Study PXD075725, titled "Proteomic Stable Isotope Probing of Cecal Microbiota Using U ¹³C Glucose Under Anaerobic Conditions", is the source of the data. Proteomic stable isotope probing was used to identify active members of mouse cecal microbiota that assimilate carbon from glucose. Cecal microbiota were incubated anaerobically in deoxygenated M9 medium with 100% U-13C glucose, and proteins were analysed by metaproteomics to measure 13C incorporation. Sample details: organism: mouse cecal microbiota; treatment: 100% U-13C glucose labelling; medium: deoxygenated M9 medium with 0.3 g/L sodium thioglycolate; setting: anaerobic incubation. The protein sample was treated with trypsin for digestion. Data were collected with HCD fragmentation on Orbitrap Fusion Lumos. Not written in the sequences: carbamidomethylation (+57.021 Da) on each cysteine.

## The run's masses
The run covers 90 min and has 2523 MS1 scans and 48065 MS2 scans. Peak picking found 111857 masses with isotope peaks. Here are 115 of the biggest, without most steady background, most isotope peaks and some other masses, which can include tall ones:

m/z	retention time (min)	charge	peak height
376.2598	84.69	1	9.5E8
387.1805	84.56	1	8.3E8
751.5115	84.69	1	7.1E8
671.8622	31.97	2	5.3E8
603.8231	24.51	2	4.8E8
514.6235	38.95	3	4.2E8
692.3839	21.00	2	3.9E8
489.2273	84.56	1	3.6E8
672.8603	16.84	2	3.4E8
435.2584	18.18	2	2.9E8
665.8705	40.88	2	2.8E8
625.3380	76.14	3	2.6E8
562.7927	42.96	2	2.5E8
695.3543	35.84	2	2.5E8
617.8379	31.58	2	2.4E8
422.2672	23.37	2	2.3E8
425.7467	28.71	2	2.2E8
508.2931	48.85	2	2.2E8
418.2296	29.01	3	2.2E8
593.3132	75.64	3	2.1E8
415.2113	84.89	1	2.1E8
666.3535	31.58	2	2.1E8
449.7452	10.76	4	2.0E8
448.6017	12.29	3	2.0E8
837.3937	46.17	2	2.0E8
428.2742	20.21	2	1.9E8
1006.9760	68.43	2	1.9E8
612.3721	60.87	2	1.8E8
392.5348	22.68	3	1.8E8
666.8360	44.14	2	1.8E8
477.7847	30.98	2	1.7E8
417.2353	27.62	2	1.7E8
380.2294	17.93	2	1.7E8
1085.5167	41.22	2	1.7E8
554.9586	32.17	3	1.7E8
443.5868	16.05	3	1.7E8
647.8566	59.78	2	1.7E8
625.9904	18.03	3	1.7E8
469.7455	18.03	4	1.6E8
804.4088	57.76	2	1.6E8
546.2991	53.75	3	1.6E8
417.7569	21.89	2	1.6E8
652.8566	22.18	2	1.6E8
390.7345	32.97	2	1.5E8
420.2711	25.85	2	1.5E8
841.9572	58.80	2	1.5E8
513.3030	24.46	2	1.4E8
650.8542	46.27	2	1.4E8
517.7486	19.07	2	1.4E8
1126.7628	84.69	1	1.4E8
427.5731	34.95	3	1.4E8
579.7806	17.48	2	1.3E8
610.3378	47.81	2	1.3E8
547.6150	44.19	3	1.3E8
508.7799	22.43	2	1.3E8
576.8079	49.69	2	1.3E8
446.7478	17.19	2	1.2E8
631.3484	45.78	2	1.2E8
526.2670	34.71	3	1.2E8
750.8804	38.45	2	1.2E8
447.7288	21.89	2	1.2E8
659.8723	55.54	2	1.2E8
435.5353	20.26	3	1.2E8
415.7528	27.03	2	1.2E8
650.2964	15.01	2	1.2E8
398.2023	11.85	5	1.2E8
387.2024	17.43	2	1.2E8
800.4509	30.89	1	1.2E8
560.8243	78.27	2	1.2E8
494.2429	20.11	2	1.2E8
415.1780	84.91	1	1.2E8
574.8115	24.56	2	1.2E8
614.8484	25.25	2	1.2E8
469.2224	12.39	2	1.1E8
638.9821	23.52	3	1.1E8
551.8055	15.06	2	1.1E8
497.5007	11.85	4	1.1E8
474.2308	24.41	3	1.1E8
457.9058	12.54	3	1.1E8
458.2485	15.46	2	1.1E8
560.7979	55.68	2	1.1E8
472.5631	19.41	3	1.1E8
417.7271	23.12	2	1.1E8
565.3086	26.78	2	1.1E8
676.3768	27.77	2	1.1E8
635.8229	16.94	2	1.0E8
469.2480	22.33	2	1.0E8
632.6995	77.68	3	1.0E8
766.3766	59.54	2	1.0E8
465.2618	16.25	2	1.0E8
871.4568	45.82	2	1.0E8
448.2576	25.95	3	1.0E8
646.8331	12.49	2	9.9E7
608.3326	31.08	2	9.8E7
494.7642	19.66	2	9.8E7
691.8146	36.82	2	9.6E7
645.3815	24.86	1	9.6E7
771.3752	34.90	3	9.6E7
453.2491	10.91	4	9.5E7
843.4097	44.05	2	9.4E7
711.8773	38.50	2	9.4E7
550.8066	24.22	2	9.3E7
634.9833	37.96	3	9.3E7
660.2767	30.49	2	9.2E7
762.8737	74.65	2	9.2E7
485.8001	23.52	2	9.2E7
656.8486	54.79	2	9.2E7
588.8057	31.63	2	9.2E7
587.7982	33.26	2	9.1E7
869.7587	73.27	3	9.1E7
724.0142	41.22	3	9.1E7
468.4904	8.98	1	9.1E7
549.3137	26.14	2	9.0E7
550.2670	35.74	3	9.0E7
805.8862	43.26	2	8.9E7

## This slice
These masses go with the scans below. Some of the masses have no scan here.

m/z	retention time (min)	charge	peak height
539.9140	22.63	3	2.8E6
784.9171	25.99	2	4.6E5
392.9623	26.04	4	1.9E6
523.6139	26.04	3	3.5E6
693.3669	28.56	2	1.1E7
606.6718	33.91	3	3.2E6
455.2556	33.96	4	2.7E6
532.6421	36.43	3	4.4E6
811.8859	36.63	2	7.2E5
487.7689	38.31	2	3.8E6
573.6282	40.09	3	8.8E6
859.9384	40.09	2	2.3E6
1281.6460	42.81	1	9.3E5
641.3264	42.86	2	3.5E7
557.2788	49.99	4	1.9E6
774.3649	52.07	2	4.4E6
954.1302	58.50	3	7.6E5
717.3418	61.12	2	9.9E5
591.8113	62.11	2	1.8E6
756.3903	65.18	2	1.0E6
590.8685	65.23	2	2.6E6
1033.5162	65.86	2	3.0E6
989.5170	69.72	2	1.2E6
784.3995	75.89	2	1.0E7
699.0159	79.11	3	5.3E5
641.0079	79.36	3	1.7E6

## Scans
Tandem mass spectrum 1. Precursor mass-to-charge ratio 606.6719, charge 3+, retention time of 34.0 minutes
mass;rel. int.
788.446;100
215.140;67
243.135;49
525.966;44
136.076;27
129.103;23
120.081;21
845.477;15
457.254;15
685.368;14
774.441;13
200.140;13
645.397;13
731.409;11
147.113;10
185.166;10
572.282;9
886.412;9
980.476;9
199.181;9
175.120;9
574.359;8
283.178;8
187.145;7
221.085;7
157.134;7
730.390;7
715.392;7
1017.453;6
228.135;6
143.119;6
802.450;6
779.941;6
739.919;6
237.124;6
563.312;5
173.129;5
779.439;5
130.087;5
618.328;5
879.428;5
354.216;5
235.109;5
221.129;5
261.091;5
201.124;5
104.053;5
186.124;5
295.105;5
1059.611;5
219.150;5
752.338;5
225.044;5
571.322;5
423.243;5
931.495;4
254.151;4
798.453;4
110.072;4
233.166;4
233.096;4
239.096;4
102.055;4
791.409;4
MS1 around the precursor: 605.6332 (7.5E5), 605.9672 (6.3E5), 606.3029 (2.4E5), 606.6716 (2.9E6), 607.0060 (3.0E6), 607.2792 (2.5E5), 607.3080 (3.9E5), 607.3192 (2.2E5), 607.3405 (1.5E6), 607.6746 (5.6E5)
Possible identities:
  IEPGKAYTLAEAAEKVK (confidence 99%)
Annotated peaks: 102.055 = E immonium | 129.103 = y1-H2O | 130.087 = y1-NH3 | 136.076 = Y immonium | 147.113 = y1 | 186.124 = internal-GK | 200.140 = internal-KA | 215.140 = a2 | 235.109 = internal-AY | 243.135 = b2 | 254.151 = b5-H2O++ | 283.178 = internal-PGK | 354.216 = internal-PGKA | 423.243 = y8++ | 525.966 = y15+++ | 574.359 = y5 | 618.328 = internal-PGKAYT | 645.397 = y6 | 731.409 = y14-NH3++ | 739.919 = y14++ | 774.441 = y7 | 779.439 = y15-H2O++ | 779.941 = y15-H2O++ M+1 | 788.446 = y15++ | 845.477 = y8 | 1059.611 = y10

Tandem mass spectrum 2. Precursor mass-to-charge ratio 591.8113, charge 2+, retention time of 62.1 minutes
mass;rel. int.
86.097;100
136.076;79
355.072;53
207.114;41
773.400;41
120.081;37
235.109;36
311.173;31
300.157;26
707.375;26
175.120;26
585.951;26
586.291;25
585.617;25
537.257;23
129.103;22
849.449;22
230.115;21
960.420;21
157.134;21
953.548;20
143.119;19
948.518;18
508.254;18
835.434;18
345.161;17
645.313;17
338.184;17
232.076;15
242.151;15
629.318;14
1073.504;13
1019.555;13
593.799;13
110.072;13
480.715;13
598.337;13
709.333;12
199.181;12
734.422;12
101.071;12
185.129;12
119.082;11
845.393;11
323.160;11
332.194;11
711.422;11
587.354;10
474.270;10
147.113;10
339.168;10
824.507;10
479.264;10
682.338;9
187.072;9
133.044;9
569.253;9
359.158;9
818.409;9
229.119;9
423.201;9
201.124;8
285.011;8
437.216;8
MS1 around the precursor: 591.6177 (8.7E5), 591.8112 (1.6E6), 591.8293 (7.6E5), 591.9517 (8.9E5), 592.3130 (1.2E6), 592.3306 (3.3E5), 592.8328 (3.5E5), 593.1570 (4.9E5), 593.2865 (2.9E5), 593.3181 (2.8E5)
Possible identities:
  YGIDFIEAVR (confidence 99%)
Annotated peaks: 86.097 = L/I immonium | 120.081 = F immonium | 136.076 = Y immonium | 175.120 = y1 | 300.157 = internal-EAV | 474.270 = y4 | 587.354 = y5 | 734.422 = y6 | 849.449 = y7 | 1019.555 = y9
Apparently also in the isolation window: QGGICAIIDAEHAFDR (3+, m/z 591.62): 437.216 = y3 | 508.254 = y4 | 645.313 = y5 | 845.393 = y7 | 960.420 = y8 | 1073.504 = y9

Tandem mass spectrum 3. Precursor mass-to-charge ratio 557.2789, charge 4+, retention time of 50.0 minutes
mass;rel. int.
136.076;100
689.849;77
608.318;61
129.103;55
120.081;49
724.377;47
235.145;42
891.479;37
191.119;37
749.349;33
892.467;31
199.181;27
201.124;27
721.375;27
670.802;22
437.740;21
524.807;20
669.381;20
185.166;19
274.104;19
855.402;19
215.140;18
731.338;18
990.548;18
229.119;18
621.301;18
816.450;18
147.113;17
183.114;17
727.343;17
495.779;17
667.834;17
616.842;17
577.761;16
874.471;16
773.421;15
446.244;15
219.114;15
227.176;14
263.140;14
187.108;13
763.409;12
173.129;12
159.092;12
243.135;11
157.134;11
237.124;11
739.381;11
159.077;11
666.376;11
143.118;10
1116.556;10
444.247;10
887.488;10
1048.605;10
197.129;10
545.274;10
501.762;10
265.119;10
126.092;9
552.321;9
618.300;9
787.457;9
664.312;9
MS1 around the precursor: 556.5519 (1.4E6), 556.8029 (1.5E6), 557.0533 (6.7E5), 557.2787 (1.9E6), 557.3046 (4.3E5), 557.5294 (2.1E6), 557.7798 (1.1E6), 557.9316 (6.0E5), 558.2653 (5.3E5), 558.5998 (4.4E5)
Possible identities:
  QLASYADVYVNDAFGTAHRK (confidence 90%)
Annotated peaks: 120.081 = F immonium | 129.103 = y1-H2O | 136.076 = Y immonium | 147.113 = y1 | 444.247 = y8++ | 501.762 = y9++ | 545.274 = b5-H2O | 608.318 = y11++ | 669.381 = y6 | 689.849 = y12++ | 731.338 = b7-H2O | 739.381 = y13++ | 749.349 = b7 | 816.450 = y7 | 887.488 = y8 | 1116.556 = y10

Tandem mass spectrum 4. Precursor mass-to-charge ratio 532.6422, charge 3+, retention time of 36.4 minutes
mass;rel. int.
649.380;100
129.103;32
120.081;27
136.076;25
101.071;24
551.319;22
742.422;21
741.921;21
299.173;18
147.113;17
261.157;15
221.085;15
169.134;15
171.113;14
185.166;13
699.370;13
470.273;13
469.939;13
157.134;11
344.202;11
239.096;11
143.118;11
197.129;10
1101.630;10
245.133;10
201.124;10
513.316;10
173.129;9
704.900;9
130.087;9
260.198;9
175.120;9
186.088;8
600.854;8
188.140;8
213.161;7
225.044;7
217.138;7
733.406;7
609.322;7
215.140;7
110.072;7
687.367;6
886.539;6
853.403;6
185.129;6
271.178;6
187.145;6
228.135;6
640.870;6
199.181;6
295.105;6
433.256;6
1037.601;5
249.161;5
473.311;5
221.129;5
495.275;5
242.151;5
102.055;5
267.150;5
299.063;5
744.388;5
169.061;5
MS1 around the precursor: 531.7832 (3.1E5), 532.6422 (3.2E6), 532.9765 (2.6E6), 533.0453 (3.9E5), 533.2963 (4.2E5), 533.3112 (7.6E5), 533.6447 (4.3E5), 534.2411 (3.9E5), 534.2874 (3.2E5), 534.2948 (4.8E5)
Possible identities:
  IGQPVSQGIKDLVNK (confidence 99%)
Annotated peaks: 101.071 = Q immonium | 129.103 = y1-H2O | 130.087 = y1-NH3 | 143.118 = a2 | 147.113 = y1 | 171.113 = b2 | 261.157 = y2 | 271.178 = a3 | 299.173 = b3 | 433.256 = y12+++ | 473.311 = y4 | 551.319 = y10++ | 600.854 = y11++ | 640.870 = y12-NH3++ | 649.380 = y12++ | 704.900 = y13-NH3++ | 733.406 = y14-NH3++ | 741.921 = y14++ | 742.422 = y14++ M+1 | 886.539 = y8 | 1101.630 = y10

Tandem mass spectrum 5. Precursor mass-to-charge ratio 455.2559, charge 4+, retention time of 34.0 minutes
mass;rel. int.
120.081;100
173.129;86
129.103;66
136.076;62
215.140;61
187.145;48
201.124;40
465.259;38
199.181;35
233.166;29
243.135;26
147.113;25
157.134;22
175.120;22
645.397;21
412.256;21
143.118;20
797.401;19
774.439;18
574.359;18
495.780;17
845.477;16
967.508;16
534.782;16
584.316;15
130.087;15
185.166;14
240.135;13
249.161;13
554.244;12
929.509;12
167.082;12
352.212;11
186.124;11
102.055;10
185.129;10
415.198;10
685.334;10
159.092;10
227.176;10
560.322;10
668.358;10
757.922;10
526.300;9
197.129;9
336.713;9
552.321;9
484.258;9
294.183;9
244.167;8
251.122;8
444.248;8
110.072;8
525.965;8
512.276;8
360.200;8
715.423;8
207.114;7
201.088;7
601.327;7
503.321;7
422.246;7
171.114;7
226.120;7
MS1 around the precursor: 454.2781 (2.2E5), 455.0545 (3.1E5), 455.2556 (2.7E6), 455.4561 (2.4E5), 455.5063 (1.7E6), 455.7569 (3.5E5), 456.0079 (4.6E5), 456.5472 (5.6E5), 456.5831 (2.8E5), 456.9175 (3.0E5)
Same neutral mass as scan 1, in a different charge state and at about the same time. The peaks in common include scan 1's b2, y1, y5, y6, y7, y8 and y15+++.
Possible identities:
  IEPGKAYTLAEAAEKVK (confidence 90%)
Annotated peaks: 102.055 = E immonium | 129.103 = y1-H2O | 130.087 = y1-NH3 | 136.076 = Y immonium | 147.113 = y1 | 215.140 = a2 | 243.135 = b2 | 503.321 = y4 | 525.965 = y15+++ | 526.300 = y15+++ M+1 | 574.359 = y5 | 645.397 = y6 | 774.439 = y7 | 845.477 = y8

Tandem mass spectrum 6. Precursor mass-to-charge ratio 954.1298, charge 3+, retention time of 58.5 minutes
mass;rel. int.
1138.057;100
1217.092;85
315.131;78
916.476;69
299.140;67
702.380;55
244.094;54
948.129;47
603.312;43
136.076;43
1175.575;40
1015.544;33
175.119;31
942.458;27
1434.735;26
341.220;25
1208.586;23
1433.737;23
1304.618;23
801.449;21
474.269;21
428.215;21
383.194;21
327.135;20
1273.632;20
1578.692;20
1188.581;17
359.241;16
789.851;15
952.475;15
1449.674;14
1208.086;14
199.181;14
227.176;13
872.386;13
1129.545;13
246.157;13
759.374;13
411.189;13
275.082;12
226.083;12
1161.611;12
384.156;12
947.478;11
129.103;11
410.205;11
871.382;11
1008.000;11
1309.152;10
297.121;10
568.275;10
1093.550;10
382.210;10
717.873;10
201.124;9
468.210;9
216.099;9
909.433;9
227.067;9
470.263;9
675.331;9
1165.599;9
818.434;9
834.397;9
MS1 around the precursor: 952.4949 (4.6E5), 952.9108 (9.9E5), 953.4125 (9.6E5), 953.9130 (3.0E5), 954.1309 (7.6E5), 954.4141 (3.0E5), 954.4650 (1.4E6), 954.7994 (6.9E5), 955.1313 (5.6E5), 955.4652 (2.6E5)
Possible identities:
  QDAIGTPYCITVDHQTLEDNTVTLR (confidence 90%)
Annotated peaks: 136.076 = Y immonium | 175.119 = y1 | 201.124 = internal-TV | 216.099 = a2 | 226.083 = b2-H2O | 227.067 = b2-NH3 | 244.094 = b2 | 297.121 = b3-H2O | 315.131 = b3 | 410.205 = b4-H2O | 411.189 = b4-NH3 | 428.215 = b4 | 468.210 = b5-NH3 | 568.275 = b6-H2O | 818.434 = y7 | 947.478 = y8 | 948.129 = parent-H2O+++ | 1008.000 = y17++ | 1129.545 = y19-NH3++ | 1138.057 = y19++ | 1161.611 = y10 | 1188.581 = y20++ | 1208.086 = y21-H2O++ | 1208.586 = y21-NH3++ | 1217.092 = y21++ | 1273.632 = y22++ | 1309.152 = y23++

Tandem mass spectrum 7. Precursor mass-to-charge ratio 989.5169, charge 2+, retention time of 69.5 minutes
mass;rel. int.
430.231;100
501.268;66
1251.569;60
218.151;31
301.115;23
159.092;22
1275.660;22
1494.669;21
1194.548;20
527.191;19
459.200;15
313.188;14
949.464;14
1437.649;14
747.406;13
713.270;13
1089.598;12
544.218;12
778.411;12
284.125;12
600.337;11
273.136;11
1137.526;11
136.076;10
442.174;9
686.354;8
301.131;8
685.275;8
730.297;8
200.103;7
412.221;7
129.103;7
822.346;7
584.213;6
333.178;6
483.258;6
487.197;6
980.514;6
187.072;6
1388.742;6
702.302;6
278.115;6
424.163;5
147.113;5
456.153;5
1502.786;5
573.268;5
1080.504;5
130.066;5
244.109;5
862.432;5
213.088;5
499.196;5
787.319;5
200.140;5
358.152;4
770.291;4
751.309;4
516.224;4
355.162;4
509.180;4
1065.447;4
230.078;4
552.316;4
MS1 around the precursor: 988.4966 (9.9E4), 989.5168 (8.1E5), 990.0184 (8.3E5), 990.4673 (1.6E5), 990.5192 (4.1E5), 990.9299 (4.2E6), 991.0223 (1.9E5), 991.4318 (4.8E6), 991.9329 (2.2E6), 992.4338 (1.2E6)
Possible identities:
  QALYNLGETPLPEYITR (confidence 90%)
Annotated peaks: 136.076 = Y immonium | 200.103 = b2 | 313.188 = b3 | 552.316 = y4 | 573.268 = b5-NH3 | 686.354 = b6-NH3 | 778.411 = y6 | 980.514 = parent-H2O++ | 1089.598 = y9 | 1275.660 = y11 | 1388.742 = y12 | 1502.786 = y13

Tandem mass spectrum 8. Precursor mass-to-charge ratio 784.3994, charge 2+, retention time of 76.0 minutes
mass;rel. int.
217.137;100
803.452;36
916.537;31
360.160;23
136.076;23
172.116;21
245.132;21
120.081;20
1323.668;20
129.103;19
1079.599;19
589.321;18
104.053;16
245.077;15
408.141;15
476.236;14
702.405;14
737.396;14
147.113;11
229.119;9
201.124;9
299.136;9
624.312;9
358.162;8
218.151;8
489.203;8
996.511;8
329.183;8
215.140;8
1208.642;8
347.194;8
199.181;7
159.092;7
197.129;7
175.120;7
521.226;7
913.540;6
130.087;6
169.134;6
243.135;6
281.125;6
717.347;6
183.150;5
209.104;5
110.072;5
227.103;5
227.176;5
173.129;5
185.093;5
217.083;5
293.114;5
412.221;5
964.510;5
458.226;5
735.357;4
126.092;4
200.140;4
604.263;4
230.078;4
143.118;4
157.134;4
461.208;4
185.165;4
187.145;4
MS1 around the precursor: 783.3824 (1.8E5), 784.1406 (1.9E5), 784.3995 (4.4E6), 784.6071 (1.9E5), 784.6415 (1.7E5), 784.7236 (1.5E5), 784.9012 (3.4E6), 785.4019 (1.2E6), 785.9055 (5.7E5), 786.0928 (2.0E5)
Possible identities:
  MLDEYLTLLEEAK (confidence 99%)
Annotated peaks: 104.053 = M immonium | 129.103 = y1-H2O | 130.087 = y1-NH3 | 136.076 = Y immonium | 147.113 = y1 | 187.145 = internal-LT-CO | 197.129 = internal-LT-H2O | 199.181 = internal-LL-CO | 200.140 = y2-H2O | 201.124 = y2-NH3 | 215.140 = internal-LT | 217.083 = internal-DE-CO | 217.137 = a2 | 218.151 = y2 | 227.176 = internal-LL | 229.119 = internal-LD | 243.135 = internal-LE | 245.077 = internal-DE | 245.132 = b2 | 293.114 = internal-EY | 329.183 = y3-H2O | 347.194 = y3 | 358.162 = internal-LDE | 360.160 = b3 | 408.141 = internal-DEY | 458.226 = y4-H2O | 461.208 = a4 | 476.236 = y4 | 489.203 = b4 | 521.226 = internal-LDEY | 589.321 = y5 | 702.405 = y6 | 803.452 = y7 | 916.537 = y8 | 1079.599 = y9 | 1208.642 = y10 | 1323.668 = y11

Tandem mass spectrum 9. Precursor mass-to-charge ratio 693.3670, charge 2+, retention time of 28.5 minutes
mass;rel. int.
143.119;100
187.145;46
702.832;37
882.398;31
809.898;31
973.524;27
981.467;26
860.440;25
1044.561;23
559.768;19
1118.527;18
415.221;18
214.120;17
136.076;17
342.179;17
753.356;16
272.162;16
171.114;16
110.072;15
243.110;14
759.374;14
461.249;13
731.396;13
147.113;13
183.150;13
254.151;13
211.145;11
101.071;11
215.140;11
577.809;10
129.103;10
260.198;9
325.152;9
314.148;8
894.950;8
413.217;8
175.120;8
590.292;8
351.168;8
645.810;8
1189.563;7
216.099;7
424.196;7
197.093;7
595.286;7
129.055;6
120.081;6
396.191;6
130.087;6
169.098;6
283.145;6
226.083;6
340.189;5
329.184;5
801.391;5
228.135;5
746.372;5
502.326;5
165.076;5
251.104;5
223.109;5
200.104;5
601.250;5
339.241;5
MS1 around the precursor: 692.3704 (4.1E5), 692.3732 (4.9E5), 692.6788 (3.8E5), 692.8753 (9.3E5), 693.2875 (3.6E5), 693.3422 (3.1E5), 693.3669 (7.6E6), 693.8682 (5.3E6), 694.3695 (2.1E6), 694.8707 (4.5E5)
Possible identities:
  VNQALENDEIIK (confidence 99%)
Annotated peaks: 101.071 = Q immonium | 129.103 = y1-H2O | 130.087 = y1-NH3 | 147.113 = y1 | 197.093 = b2-NH3 | 214.120 = b2 | 260.198 = y2 | 314.148 = internal-NQA | 325.152 = b3-NH3 | 342.179 = b3 | 396.191 = b4-NH3 | 413.217 = b4 | 502.326 = y4 | 577.809 = y10-H2O++ | 731.396 = y6 | 860.440 = y7 | 973.524 = y8 | 1044.561 = y9

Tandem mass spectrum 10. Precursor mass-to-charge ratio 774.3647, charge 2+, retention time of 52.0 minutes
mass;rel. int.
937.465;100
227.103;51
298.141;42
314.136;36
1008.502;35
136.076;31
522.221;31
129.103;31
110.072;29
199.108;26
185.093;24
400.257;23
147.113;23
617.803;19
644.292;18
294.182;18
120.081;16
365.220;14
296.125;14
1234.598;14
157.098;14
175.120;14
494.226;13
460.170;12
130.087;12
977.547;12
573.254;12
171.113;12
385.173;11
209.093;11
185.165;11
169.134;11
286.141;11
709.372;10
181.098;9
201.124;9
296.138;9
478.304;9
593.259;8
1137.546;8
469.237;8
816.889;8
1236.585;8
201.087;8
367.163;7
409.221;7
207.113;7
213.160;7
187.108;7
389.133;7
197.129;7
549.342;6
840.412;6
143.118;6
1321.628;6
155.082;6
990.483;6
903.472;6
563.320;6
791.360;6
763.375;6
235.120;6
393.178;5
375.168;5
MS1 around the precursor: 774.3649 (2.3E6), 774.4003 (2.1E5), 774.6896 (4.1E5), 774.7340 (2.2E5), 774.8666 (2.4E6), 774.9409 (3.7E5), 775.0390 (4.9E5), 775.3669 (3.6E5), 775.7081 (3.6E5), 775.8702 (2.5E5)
Possible identities:
  EPSPEAPMCALAFK (confidence 99%)
Annotated peaks: 120.081 = F immonium | 129.103 = y1-H2O | 130.087 = y1-NH3 | 147.113 = y1 | 157.098 = internal-PS-CO | 185.093 = internal-PS | 199.108 = a2 | 201.087 = internal-EA | 209.093 = b2-H2O | 227.103 = b2 | 286.141 = a3 | 294.182 = y2 | 296.125 = b3-H2O | 298.141 = internal-PEA | 314.136 = b3 | 365.220 = y3 | 385.173 = internal-SPEA | 389.133 = internal-PMC | 393.178 = b4-H2O | 460.170 = internal-APMC | 469.237 = y8++ | 478.304 = y4 | 522.221 = b5-H2O | 549.342 = y5 | 573.254 = internal-PMCAL | 593.259 = b6-H2O | 617.803 = y11++ | 644.292 = internal-PMCALA | 709.372 = y6 | 840.412 = y7 | 937.465 = y8 | 1008.502 = y9 | 1137.546 = y10 | 1234.598 = y11 | 1321.628 = y12

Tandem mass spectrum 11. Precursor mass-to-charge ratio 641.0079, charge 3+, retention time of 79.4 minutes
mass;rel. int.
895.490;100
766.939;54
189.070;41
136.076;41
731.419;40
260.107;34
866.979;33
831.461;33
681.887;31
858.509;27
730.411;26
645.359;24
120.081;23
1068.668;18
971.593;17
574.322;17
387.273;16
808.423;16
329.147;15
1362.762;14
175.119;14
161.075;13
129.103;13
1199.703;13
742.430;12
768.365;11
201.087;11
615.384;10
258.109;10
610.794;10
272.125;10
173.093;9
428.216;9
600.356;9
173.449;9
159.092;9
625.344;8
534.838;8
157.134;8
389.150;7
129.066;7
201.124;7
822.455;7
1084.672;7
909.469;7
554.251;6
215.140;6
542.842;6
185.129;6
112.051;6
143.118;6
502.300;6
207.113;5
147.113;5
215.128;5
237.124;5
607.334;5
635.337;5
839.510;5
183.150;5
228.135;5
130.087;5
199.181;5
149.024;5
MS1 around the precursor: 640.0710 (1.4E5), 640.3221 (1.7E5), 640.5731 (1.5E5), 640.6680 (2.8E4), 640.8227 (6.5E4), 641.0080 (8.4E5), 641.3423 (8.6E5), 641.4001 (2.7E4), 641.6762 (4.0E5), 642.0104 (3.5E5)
Possible identities:
  MGAEAVYDLLKDIDLVR (confidence 99%)
Annotated peaks: 129.066 = internal-GA | 136.076 = Y immonium | 161.075 = a2 | 173.093 = internal-AE-CO | 175.119 = y1 | 189.070 = b2 | 201.087 = internal-AE | 258.109 = internal-GAE | 260.107 = b3 | 272.125 = internal-AEA | 329.147 = internal-GAEA | 387.273 = y3 | 389.150 = b4 | 502.300 = y4 | 542.842 = y9++ | 600.356 = y10++ | 615.384 = y5 | 635.337 = parent-NH3+++ | 681.887 = y11++ | 730.411 = y6 | 731.419 = y12++ | 766.939 = y13++ | 822.455 = y14-H2O++ | 831.461 = y14++ | 858.509 = y7 | 866.979 = y15++ | 895.490 = y16++ | 971.593 = y8 | 1084.672 = y9 | 1199.703 = y10 | 1362.762 = y11

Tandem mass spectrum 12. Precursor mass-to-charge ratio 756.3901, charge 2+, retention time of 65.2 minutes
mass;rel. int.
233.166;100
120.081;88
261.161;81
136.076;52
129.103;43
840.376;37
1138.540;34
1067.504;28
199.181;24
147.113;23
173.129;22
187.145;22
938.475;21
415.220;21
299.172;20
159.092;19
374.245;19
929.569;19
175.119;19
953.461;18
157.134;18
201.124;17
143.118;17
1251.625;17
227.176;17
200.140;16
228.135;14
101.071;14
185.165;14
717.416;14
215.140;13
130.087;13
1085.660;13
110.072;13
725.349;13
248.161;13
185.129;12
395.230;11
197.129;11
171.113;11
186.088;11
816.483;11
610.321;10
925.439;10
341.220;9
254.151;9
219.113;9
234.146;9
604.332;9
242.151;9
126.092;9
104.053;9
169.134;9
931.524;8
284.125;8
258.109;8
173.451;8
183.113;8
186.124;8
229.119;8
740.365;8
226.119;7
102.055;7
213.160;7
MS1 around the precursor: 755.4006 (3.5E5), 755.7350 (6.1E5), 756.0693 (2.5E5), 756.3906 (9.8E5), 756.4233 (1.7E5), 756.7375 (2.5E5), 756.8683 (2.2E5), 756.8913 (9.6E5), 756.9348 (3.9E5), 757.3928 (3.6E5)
Possible identities:
  FLLANLDDNTFTK (confidence 99%)
Annotated peaks: 120.081 = F immonium | 129.103 = y1-H2O | 130.087 = y1-NH3 | 147.113 = y1 | 157.134 = internal-LA-CO | 185.129 = internal-LA | 186.088 = internal-AN | 199.181 = internal-LL-CO | 200.140 = internal-NL-CO | 201.124 = internal-LD-CO | 227.176 = internal-LL | 228.135 = internal-NL | 229.119 = internal-LD | 233.166 = a2 | 248.161 = y2 | 261.161 = b2 | 299.172 = internal-LAN | 374.245 = b3 | 395.230 = y3 | 610.321 = y5 | 725.349 = y6 | 840.376 = y7 | 953.461 = y8 | 1067.504 = y9 | 1138.540 = y10 | 1251.625 = y11

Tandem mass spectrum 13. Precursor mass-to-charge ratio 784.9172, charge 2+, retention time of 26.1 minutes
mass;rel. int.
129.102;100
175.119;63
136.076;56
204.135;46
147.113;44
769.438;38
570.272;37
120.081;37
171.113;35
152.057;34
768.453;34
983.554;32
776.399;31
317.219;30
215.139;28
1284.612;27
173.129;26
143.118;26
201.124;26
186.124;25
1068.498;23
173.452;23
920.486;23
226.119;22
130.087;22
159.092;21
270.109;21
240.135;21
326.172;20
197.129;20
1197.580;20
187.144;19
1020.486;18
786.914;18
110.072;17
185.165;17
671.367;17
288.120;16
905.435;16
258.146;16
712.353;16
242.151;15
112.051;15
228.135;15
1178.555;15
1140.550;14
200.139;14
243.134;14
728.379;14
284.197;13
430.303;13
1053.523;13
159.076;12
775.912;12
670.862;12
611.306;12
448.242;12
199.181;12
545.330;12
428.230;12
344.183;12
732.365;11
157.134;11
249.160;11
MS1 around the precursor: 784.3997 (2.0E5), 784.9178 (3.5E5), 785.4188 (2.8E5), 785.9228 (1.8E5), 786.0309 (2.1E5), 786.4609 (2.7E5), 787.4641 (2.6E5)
Possible identities:
  LDDNKSITHDILGK (confidence 99%)
Annotated peaks: 110.072 = H immonium | 129.102 = y1-H2O | 130.087 = y1-NH3 | 147.113 = y1 | 186.124 = y2-H2O | 201.124 = a2 | 204.135 = y2 | 317.219 = y3 | 430.303 = y4 | 545.330 = y5 | 570.272 = b10++ | 670.862 = y12++ | 671.367 = y12++ M+1 | 728.379 = y13++ | 775.912 = parent-H2O++ | 776.399 = parent-NH3++ | 983.554 = y9
Apparently also in the isolation window: VAISGSGNVATYTAEK (2+, m/z 784.40): 171.113 = b2 | 284.197 = b3 | 448.242 = y4 | 611.306 = y5 | 712.353 = y6 | 1053.523 = y10 | 1140.550 = y11 | 1197.580 = y12 | 1284.612 = y13

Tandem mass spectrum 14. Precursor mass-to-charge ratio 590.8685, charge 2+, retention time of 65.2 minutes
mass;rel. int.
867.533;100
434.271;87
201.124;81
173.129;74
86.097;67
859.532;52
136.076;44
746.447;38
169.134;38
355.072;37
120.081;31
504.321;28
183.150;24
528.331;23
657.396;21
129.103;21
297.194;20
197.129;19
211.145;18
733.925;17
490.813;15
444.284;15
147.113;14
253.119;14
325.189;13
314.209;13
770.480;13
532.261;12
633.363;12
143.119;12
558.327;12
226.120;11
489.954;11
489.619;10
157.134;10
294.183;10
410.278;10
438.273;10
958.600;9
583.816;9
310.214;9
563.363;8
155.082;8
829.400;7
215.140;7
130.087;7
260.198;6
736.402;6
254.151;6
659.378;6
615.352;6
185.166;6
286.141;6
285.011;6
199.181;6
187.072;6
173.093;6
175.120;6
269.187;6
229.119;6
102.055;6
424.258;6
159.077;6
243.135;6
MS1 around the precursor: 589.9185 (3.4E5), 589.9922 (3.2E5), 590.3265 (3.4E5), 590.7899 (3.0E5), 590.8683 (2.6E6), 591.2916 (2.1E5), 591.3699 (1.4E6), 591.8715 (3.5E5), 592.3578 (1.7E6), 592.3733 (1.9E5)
Possible identities:
  SLLPLVNPLSK (confidence 99%)
Annotated peaks: 86.097 = L/I immonium | 129.103 = y1-H2O | 130.087 = y1-NH3 | 147.113 = y1 | 173.129 = a2 | 183.150 = internal-LP-CO | 201.124 = b2 | 211.145 = internal-LP | 310.214 = internal-PLV | 314.209 = b3 | 325.189 = internal-NPL | 424.258 = internal-PLVN | 434.271 = y8++ | 444.284 = y4 | 490.813 = y9++ | 558.327 = y5 | 657.396 = y6 | 770.480 = y7 | 867.533 = y8

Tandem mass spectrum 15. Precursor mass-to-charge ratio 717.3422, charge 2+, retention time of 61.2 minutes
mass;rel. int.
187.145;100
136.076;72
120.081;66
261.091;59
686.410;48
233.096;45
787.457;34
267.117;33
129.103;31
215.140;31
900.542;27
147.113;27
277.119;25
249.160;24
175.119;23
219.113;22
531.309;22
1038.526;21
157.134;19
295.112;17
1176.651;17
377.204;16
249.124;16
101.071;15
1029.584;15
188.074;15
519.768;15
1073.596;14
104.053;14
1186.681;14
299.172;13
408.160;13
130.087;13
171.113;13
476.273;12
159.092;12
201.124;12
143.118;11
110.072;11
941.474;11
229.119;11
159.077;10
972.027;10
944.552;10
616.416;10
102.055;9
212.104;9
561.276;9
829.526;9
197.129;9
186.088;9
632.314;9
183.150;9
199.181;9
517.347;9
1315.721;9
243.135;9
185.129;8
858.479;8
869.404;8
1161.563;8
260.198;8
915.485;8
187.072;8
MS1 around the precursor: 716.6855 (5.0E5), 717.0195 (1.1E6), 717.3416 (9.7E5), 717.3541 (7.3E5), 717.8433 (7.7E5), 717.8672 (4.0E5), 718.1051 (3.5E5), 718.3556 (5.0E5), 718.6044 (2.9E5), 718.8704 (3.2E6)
Possible identities:
  YMTPGGIFDAYAK (confidence 90%)
Annotated peaks: 104.053 = M immonium | 120.081 = F immonium | 129.103 = y1-H2O | 130.087 = y1-NH3 | 136.076 = Y immonium | 147.113 = y1 | 201.124 = y2-NH3 | 212.104 = internal-PGG | 267.117 = a2 | 295.112 = b2 | 519.768 = y10++ | 941.474 = y9 | 1038.526 = y10

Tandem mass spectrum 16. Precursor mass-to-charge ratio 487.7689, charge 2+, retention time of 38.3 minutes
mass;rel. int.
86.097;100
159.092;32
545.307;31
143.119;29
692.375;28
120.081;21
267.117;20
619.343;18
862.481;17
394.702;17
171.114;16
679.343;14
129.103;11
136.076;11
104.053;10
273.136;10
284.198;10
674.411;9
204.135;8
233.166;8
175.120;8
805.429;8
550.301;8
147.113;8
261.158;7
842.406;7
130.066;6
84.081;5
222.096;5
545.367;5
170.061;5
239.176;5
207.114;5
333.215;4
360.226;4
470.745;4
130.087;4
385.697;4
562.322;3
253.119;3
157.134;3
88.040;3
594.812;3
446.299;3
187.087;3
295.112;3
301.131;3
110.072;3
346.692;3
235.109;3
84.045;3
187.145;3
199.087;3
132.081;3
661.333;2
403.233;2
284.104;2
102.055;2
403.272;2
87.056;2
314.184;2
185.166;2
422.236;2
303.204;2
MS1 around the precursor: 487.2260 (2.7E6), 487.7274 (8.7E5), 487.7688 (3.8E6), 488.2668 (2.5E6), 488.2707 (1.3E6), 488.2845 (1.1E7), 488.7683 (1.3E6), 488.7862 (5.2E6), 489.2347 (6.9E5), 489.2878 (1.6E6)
Possible identities:
  NWEVISVK (confidence 85%)
Annotated peaks: 84.045 = E-H2O immonium | 84.081 = K-NH3 immonium | 86.097 = L/I immonium | 87.056 = a1 | 102.055 = E immonium | 129.103 = y1-H2O | 130.087 = y1-NH3 | 147.113 = y1 | 159.092 = W immonium | 273.136 = a2 | 284.104 = b2-NH3 | 301.131 = b2 | 333.215 = y3 | 422.236 = y7-NH3++ | 446.299 = y4 | 545.367 = y5 | 674.411 = y6
Apparently also in the isolation window: GLWGTSIGGK (2+, m/z 488.27): 171.114 = b2 | 204.135 = y2 | 261.158 = y3 | 562.322 = y6 | 619.343 = y7 | 805.429 = y8

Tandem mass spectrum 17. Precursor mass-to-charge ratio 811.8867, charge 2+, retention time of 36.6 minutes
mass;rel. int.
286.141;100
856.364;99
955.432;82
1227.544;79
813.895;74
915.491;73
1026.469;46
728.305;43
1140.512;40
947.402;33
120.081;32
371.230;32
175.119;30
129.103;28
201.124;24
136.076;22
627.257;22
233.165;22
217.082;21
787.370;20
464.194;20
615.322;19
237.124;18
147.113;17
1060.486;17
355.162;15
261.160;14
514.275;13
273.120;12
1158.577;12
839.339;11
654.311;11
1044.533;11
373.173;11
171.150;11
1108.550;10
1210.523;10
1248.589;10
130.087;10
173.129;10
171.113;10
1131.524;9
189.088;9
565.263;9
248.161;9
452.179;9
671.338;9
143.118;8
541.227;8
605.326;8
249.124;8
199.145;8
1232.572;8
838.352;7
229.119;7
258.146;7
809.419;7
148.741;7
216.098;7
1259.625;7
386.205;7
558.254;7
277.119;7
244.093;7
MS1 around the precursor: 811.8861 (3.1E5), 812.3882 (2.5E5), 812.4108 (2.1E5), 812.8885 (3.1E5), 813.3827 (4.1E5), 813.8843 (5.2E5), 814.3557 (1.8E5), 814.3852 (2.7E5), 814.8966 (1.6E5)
Possible identities:
  IFETALCGDTPAGNR at M+1 (confidence 99%)
Annotated peaks: 120.081 = F immonium | 175.119 = y1 | 233.165 = a2 | 261.160 = b2 | 514.275 = y5 | 615.322 = y6 | 787.370 = y8 | 947.402 = y9 | 1060.486 = y10 | 1131.524 = y11 | 1232.572 = y12

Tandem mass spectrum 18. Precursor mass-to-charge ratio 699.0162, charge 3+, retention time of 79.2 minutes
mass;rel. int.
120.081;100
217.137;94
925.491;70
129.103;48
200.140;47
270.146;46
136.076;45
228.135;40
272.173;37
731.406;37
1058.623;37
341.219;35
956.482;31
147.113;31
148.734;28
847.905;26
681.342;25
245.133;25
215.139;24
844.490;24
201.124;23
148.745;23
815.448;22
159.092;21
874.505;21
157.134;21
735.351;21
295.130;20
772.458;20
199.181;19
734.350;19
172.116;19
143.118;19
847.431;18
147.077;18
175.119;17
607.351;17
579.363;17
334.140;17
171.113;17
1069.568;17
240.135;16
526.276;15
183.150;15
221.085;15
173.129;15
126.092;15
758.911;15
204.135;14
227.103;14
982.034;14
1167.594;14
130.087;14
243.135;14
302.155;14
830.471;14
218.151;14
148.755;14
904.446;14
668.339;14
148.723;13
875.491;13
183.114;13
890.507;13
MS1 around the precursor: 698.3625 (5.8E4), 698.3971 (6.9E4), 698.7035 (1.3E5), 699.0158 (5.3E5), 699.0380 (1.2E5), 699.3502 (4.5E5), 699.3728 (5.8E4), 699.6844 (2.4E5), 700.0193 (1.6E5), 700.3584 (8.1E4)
Possible identities:
  SSLLDFAYEISTELGNHAK (confidence 90%)
Annotated peaks: 120.081 = F immonium | 129.103 = y1-H2O | 130.087 = y1-NH3 | 136.076 = Y immonium | 147.077 = a2 | 147.113 = y1 | 200.140 = y2-H2O | 201.124 = y2-NH3 | 218.151 = y2 | 270.146 = b3-H2O | 334.140 = internal-DFA | 526.276 = y5 | 681.342 = y12++ | 847.905 = y15++ | 904.446 = y16++ | 956.482 = y9 | 1069.568 = y10

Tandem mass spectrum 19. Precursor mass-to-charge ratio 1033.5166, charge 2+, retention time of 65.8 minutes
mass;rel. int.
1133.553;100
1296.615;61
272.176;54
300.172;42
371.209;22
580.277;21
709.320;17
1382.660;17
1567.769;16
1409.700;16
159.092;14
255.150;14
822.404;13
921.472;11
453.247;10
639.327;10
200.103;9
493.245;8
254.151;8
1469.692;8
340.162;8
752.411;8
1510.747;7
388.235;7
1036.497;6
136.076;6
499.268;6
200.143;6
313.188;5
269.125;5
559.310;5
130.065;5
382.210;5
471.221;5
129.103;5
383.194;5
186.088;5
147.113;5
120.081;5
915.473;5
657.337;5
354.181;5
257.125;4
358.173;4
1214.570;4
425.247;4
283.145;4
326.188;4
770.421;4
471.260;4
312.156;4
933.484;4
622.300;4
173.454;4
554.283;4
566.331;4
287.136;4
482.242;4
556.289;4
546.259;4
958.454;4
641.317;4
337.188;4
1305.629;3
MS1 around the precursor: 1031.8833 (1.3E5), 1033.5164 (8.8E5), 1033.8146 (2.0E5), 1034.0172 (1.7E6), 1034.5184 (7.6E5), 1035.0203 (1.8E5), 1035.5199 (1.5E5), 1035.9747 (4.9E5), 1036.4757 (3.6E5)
Possible identities:
  WLAQGTIYPDVIESCSVK (confidence 99%)
Annotated peaks: 129.103 = y1-H2O | 136.076 = Y immonium | 147.113 = y1 | 159.092 = W immonium | 186.088 = internal-QG | 200.103 = internal-AQ | 257.125 = internal-AQG | 269.125 = internal-QGT-H2O | 272.176 = a2 | 287.136 = internal-QGT | 300.172 = b2 | 312.156 = internal-PDV | 313.188 = internal-LAQ | 358.173 = internal-AQGT | 371.209 = b3 | 482.242 = b4-NH3 | 493.245 = y4 | 499.268 = b4 | 554.283 = internal-PDVIE | 556.289 = b5 | 580.277 = y5 | 639.327 = b6-H2O | 641.317 = internal-PDVIES | 657.337 = b6 | 709.320 = y6 | 752.411 = b7-H2O | 770.421 = b7 | 822.404 = y7 | 915.473 = b8-H2O | 921.472 = y8 | 933.484 = b8 | 1036.497 = y9 | 1133.553 = y10 | 1296.615 = y11 | 1409.700 = y12 | 1510.747 = y13 | 1567.769 = y14

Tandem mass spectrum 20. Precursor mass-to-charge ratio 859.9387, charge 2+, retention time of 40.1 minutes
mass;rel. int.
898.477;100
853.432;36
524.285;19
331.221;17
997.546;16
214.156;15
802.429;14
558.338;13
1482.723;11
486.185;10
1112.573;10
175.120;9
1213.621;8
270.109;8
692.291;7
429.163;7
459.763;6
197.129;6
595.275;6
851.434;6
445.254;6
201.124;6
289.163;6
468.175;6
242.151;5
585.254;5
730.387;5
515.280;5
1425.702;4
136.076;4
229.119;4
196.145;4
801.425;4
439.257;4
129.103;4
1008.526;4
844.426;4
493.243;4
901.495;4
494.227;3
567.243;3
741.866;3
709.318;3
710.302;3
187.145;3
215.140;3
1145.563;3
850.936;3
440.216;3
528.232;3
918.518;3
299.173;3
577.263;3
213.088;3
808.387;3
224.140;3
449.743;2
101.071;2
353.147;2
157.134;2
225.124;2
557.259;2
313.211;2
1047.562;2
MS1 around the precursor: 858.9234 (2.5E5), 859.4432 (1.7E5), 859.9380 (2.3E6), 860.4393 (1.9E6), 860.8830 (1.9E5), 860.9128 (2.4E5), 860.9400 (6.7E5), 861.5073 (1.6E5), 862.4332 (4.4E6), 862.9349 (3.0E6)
Possible identities:
  DLAGTVDEPVYIDRR (confidence 90%)
Annotated peaks: 136.076 = Y immonium | 175.120 = y1 | 201.124 = a2 | 229.119 = b2 | 242.151 = internal-LAG | 313.211 = y2-H2O | 331.221 = y2 | 440.216 = b5-H2O | 459.763 = y7++ | 515.280 = y8-H2O++ | 524.285 = y8++ | 802.429 = y14++ | 850.936 = parent-H2O++ | 851.434 = parent-NH3++ | 901.495 = y7-NH3 | 918.518 = y7 | 1047.562 = y8 | 1145.563 = y9-NH3

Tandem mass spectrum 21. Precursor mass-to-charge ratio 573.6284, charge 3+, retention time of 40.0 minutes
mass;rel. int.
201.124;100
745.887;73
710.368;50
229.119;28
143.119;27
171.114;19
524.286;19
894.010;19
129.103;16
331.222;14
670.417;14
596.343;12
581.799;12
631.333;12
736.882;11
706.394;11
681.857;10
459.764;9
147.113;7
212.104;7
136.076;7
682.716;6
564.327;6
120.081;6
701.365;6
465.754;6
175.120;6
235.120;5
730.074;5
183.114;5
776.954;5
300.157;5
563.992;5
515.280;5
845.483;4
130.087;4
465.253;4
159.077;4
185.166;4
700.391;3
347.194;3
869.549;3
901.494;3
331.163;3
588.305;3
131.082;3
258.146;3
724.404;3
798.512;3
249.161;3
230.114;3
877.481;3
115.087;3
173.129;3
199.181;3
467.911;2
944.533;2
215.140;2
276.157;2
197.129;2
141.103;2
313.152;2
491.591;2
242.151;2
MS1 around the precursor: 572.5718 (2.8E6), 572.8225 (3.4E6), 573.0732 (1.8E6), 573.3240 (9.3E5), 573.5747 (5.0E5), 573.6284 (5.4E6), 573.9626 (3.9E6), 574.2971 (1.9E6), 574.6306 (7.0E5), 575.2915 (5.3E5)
The same neutral mass as scan 20, in a different charge state and at about the same time. The peaks in common include that scan's b2, y1, y2, y7++ and y8++.
Possible identities:
  DLAGTVDEPVYIDRR (confidence 99%)
Annotated peaks: 131.082 = internal-GT-CO | 136.076 = Y immonium | 159.077 = internal-GT | 175.120 = y1 | 197.129 = internal-PV | 201.124 = a2 | 212.104 = internal-AGT-H2O | 229.119 = b2 | 230.114 = internal-AGT | 242.151 = internal-LAG | 258.146 = internal-GTV | 300.157 = b3 | 331.222 = y2 | 459.764 = y7++ | 515.280 = y8-H2O++ | 524.286 = y8++ | 581.799 = y9++ | 588.305 = internal-PVYID | 631.333 = y10++ | 681.857 = y11++ | 701.365 = y12-H2O++ | 710.368 = y12++ | 736.882 = y13-H2O++ | 745.887 = y13++ | 901.494 = y7-NH3

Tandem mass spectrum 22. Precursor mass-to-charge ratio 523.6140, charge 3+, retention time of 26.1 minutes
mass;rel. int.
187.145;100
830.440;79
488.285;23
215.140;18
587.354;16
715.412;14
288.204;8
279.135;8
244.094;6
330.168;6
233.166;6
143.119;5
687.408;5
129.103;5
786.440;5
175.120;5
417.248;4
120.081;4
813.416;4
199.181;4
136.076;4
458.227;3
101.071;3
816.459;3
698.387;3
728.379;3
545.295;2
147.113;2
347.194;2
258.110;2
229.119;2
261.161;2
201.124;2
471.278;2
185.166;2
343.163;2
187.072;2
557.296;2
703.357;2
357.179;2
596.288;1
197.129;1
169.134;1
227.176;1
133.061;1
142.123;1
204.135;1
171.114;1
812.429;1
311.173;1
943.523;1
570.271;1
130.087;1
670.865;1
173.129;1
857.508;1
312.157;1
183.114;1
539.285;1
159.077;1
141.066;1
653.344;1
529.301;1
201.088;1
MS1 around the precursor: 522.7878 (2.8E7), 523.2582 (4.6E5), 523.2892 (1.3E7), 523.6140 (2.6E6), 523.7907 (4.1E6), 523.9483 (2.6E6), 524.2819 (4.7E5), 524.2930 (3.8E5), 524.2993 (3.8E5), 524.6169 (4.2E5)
The same neutral mass as scan 13, in a different charge state and at about the same time. Recurring here: that scan's b10++, y1, y2, y12++ and y13++.
Possible identities:
  LDDNKSITHDILGK (confidence 90%)
Annotated peaks: 129.103 = y1-H2O | 130.087 = y1-NH3 | 147.113 = y1 | 201.124 = a2 | 204.135 = y2 | 229.119 = b2 | 570.271 = b10++ | 670.865 = y12++ | 703.357 = b13-NH3++ | 728.379 = y13++

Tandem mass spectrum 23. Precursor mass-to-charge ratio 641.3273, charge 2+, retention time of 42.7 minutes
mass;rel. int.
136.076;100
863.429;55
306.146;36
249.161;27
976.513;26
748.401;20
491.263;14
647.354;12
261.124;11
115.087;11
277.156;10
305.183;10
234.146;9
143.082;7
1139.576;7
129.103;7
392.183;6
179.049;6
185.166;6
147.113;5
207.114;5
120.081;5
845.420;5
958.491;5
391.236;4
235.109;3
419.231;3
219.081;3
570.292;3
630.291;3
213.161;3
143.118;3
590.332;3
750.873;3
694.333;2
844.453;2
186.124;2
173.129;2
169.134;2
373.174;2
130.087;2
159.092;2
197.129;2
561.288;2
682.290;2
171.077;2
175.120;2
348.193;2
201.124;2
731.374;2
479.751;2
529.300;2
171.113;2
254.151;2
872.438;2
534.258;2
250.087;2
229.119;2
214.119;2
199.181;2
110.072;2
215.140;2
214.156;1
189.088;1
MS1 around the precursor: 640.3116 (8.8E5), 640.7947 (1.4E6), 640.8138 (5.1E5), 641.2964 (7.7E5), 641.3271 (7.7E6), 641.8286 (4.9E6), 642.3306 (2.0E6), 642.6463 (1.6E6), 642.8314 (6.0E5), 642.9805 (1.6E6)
Possible identities:
  AAYLDTGVWASK (confidence 99%)
Annotated peaks: 115.087 = a2 | 129.103 = y1-H2O | 130.087 = y1-NH3 | 136.076 = Y immonium | 143.082 = b2 | 147.113 = y1 | 159.092 = W immonium | 201.124 = internal-LD-CO | 207.114 = internal-AY-CO | 229.119 = internal-LD | 234.146 = y2 | 235.109 = internal-AY | 249.161 = internal-YL-CO | 277.156 = internal-YL | 305.183 = y3 | 306.146 = b3 | 348.193 = internal-AYL | 373.174 = internal-DTGV | 391.236 = a4 | 392.183 = internal-YLD | 419.231 = b4 | 479.751 = y9-H2O++ | 491.263 = y4 | 534.258 = b5 | 561.288 = y10-H2O++ | 570.292 = y10++ | 590.332 = y5 | 647.354 = y6 | 731.374 = y7-NH3 | 748.401 = y7 | 845.420 = y8-H2O | 863.429 = y8 | 976.513 = y9 | 1139.576 = y10

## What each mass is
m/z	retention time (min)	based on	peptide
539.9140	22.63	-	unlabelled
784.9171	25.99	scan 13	LDDNKSITHDILGK
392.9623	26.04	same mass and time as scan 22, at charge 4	LDDNKSITHDILGK
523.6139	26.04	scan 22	LDDNKSITHDILGK
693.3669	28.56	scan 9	VNQALENDEIIK
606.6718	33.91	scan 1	IEPGKAYTLAEAAEKVK
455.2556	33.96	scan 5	IEPGKAYTLAEAAEKVK
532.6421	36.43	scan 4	IGQPVSQGIKDLVNK
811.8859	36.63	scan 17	IFETALCGDTPAGNR at M+1
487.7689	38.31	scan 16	NWEVISVK
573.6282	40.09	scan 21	DLAGTVDEPVYIDRR
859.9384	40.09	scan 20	DLAGTVDEPVYIDRR
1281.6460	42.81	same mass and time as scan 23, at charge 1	AAYLDTGVWASK
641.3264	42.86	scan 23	AAYLDTGVWASK
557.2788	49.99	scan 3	QLASYADVYVNDAFGTAHRK
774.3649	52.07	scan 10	EPSPEAPMCALAFK
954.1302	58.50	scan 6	QDAIGTPYCITVDHQTLEDNTVTLR
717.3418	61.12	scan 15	YMTPGGIFDAYAK
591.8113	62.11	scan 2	YGIDFIEAVR
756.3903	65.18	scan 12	FLLANLDDNTFTK
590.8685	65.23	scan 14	SLLPLVNPLSK
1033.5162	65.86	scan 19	WLAQGTIYPDVIESCSVK
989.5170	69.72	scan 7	QALYNLGETPLPEYITR
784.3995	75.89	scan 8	MLDEYLTLLEEAK
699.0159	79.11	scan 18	SSLLDFAYEISTELGNHAK
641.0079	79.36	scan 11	MGAEAVYDLLKDIDLVR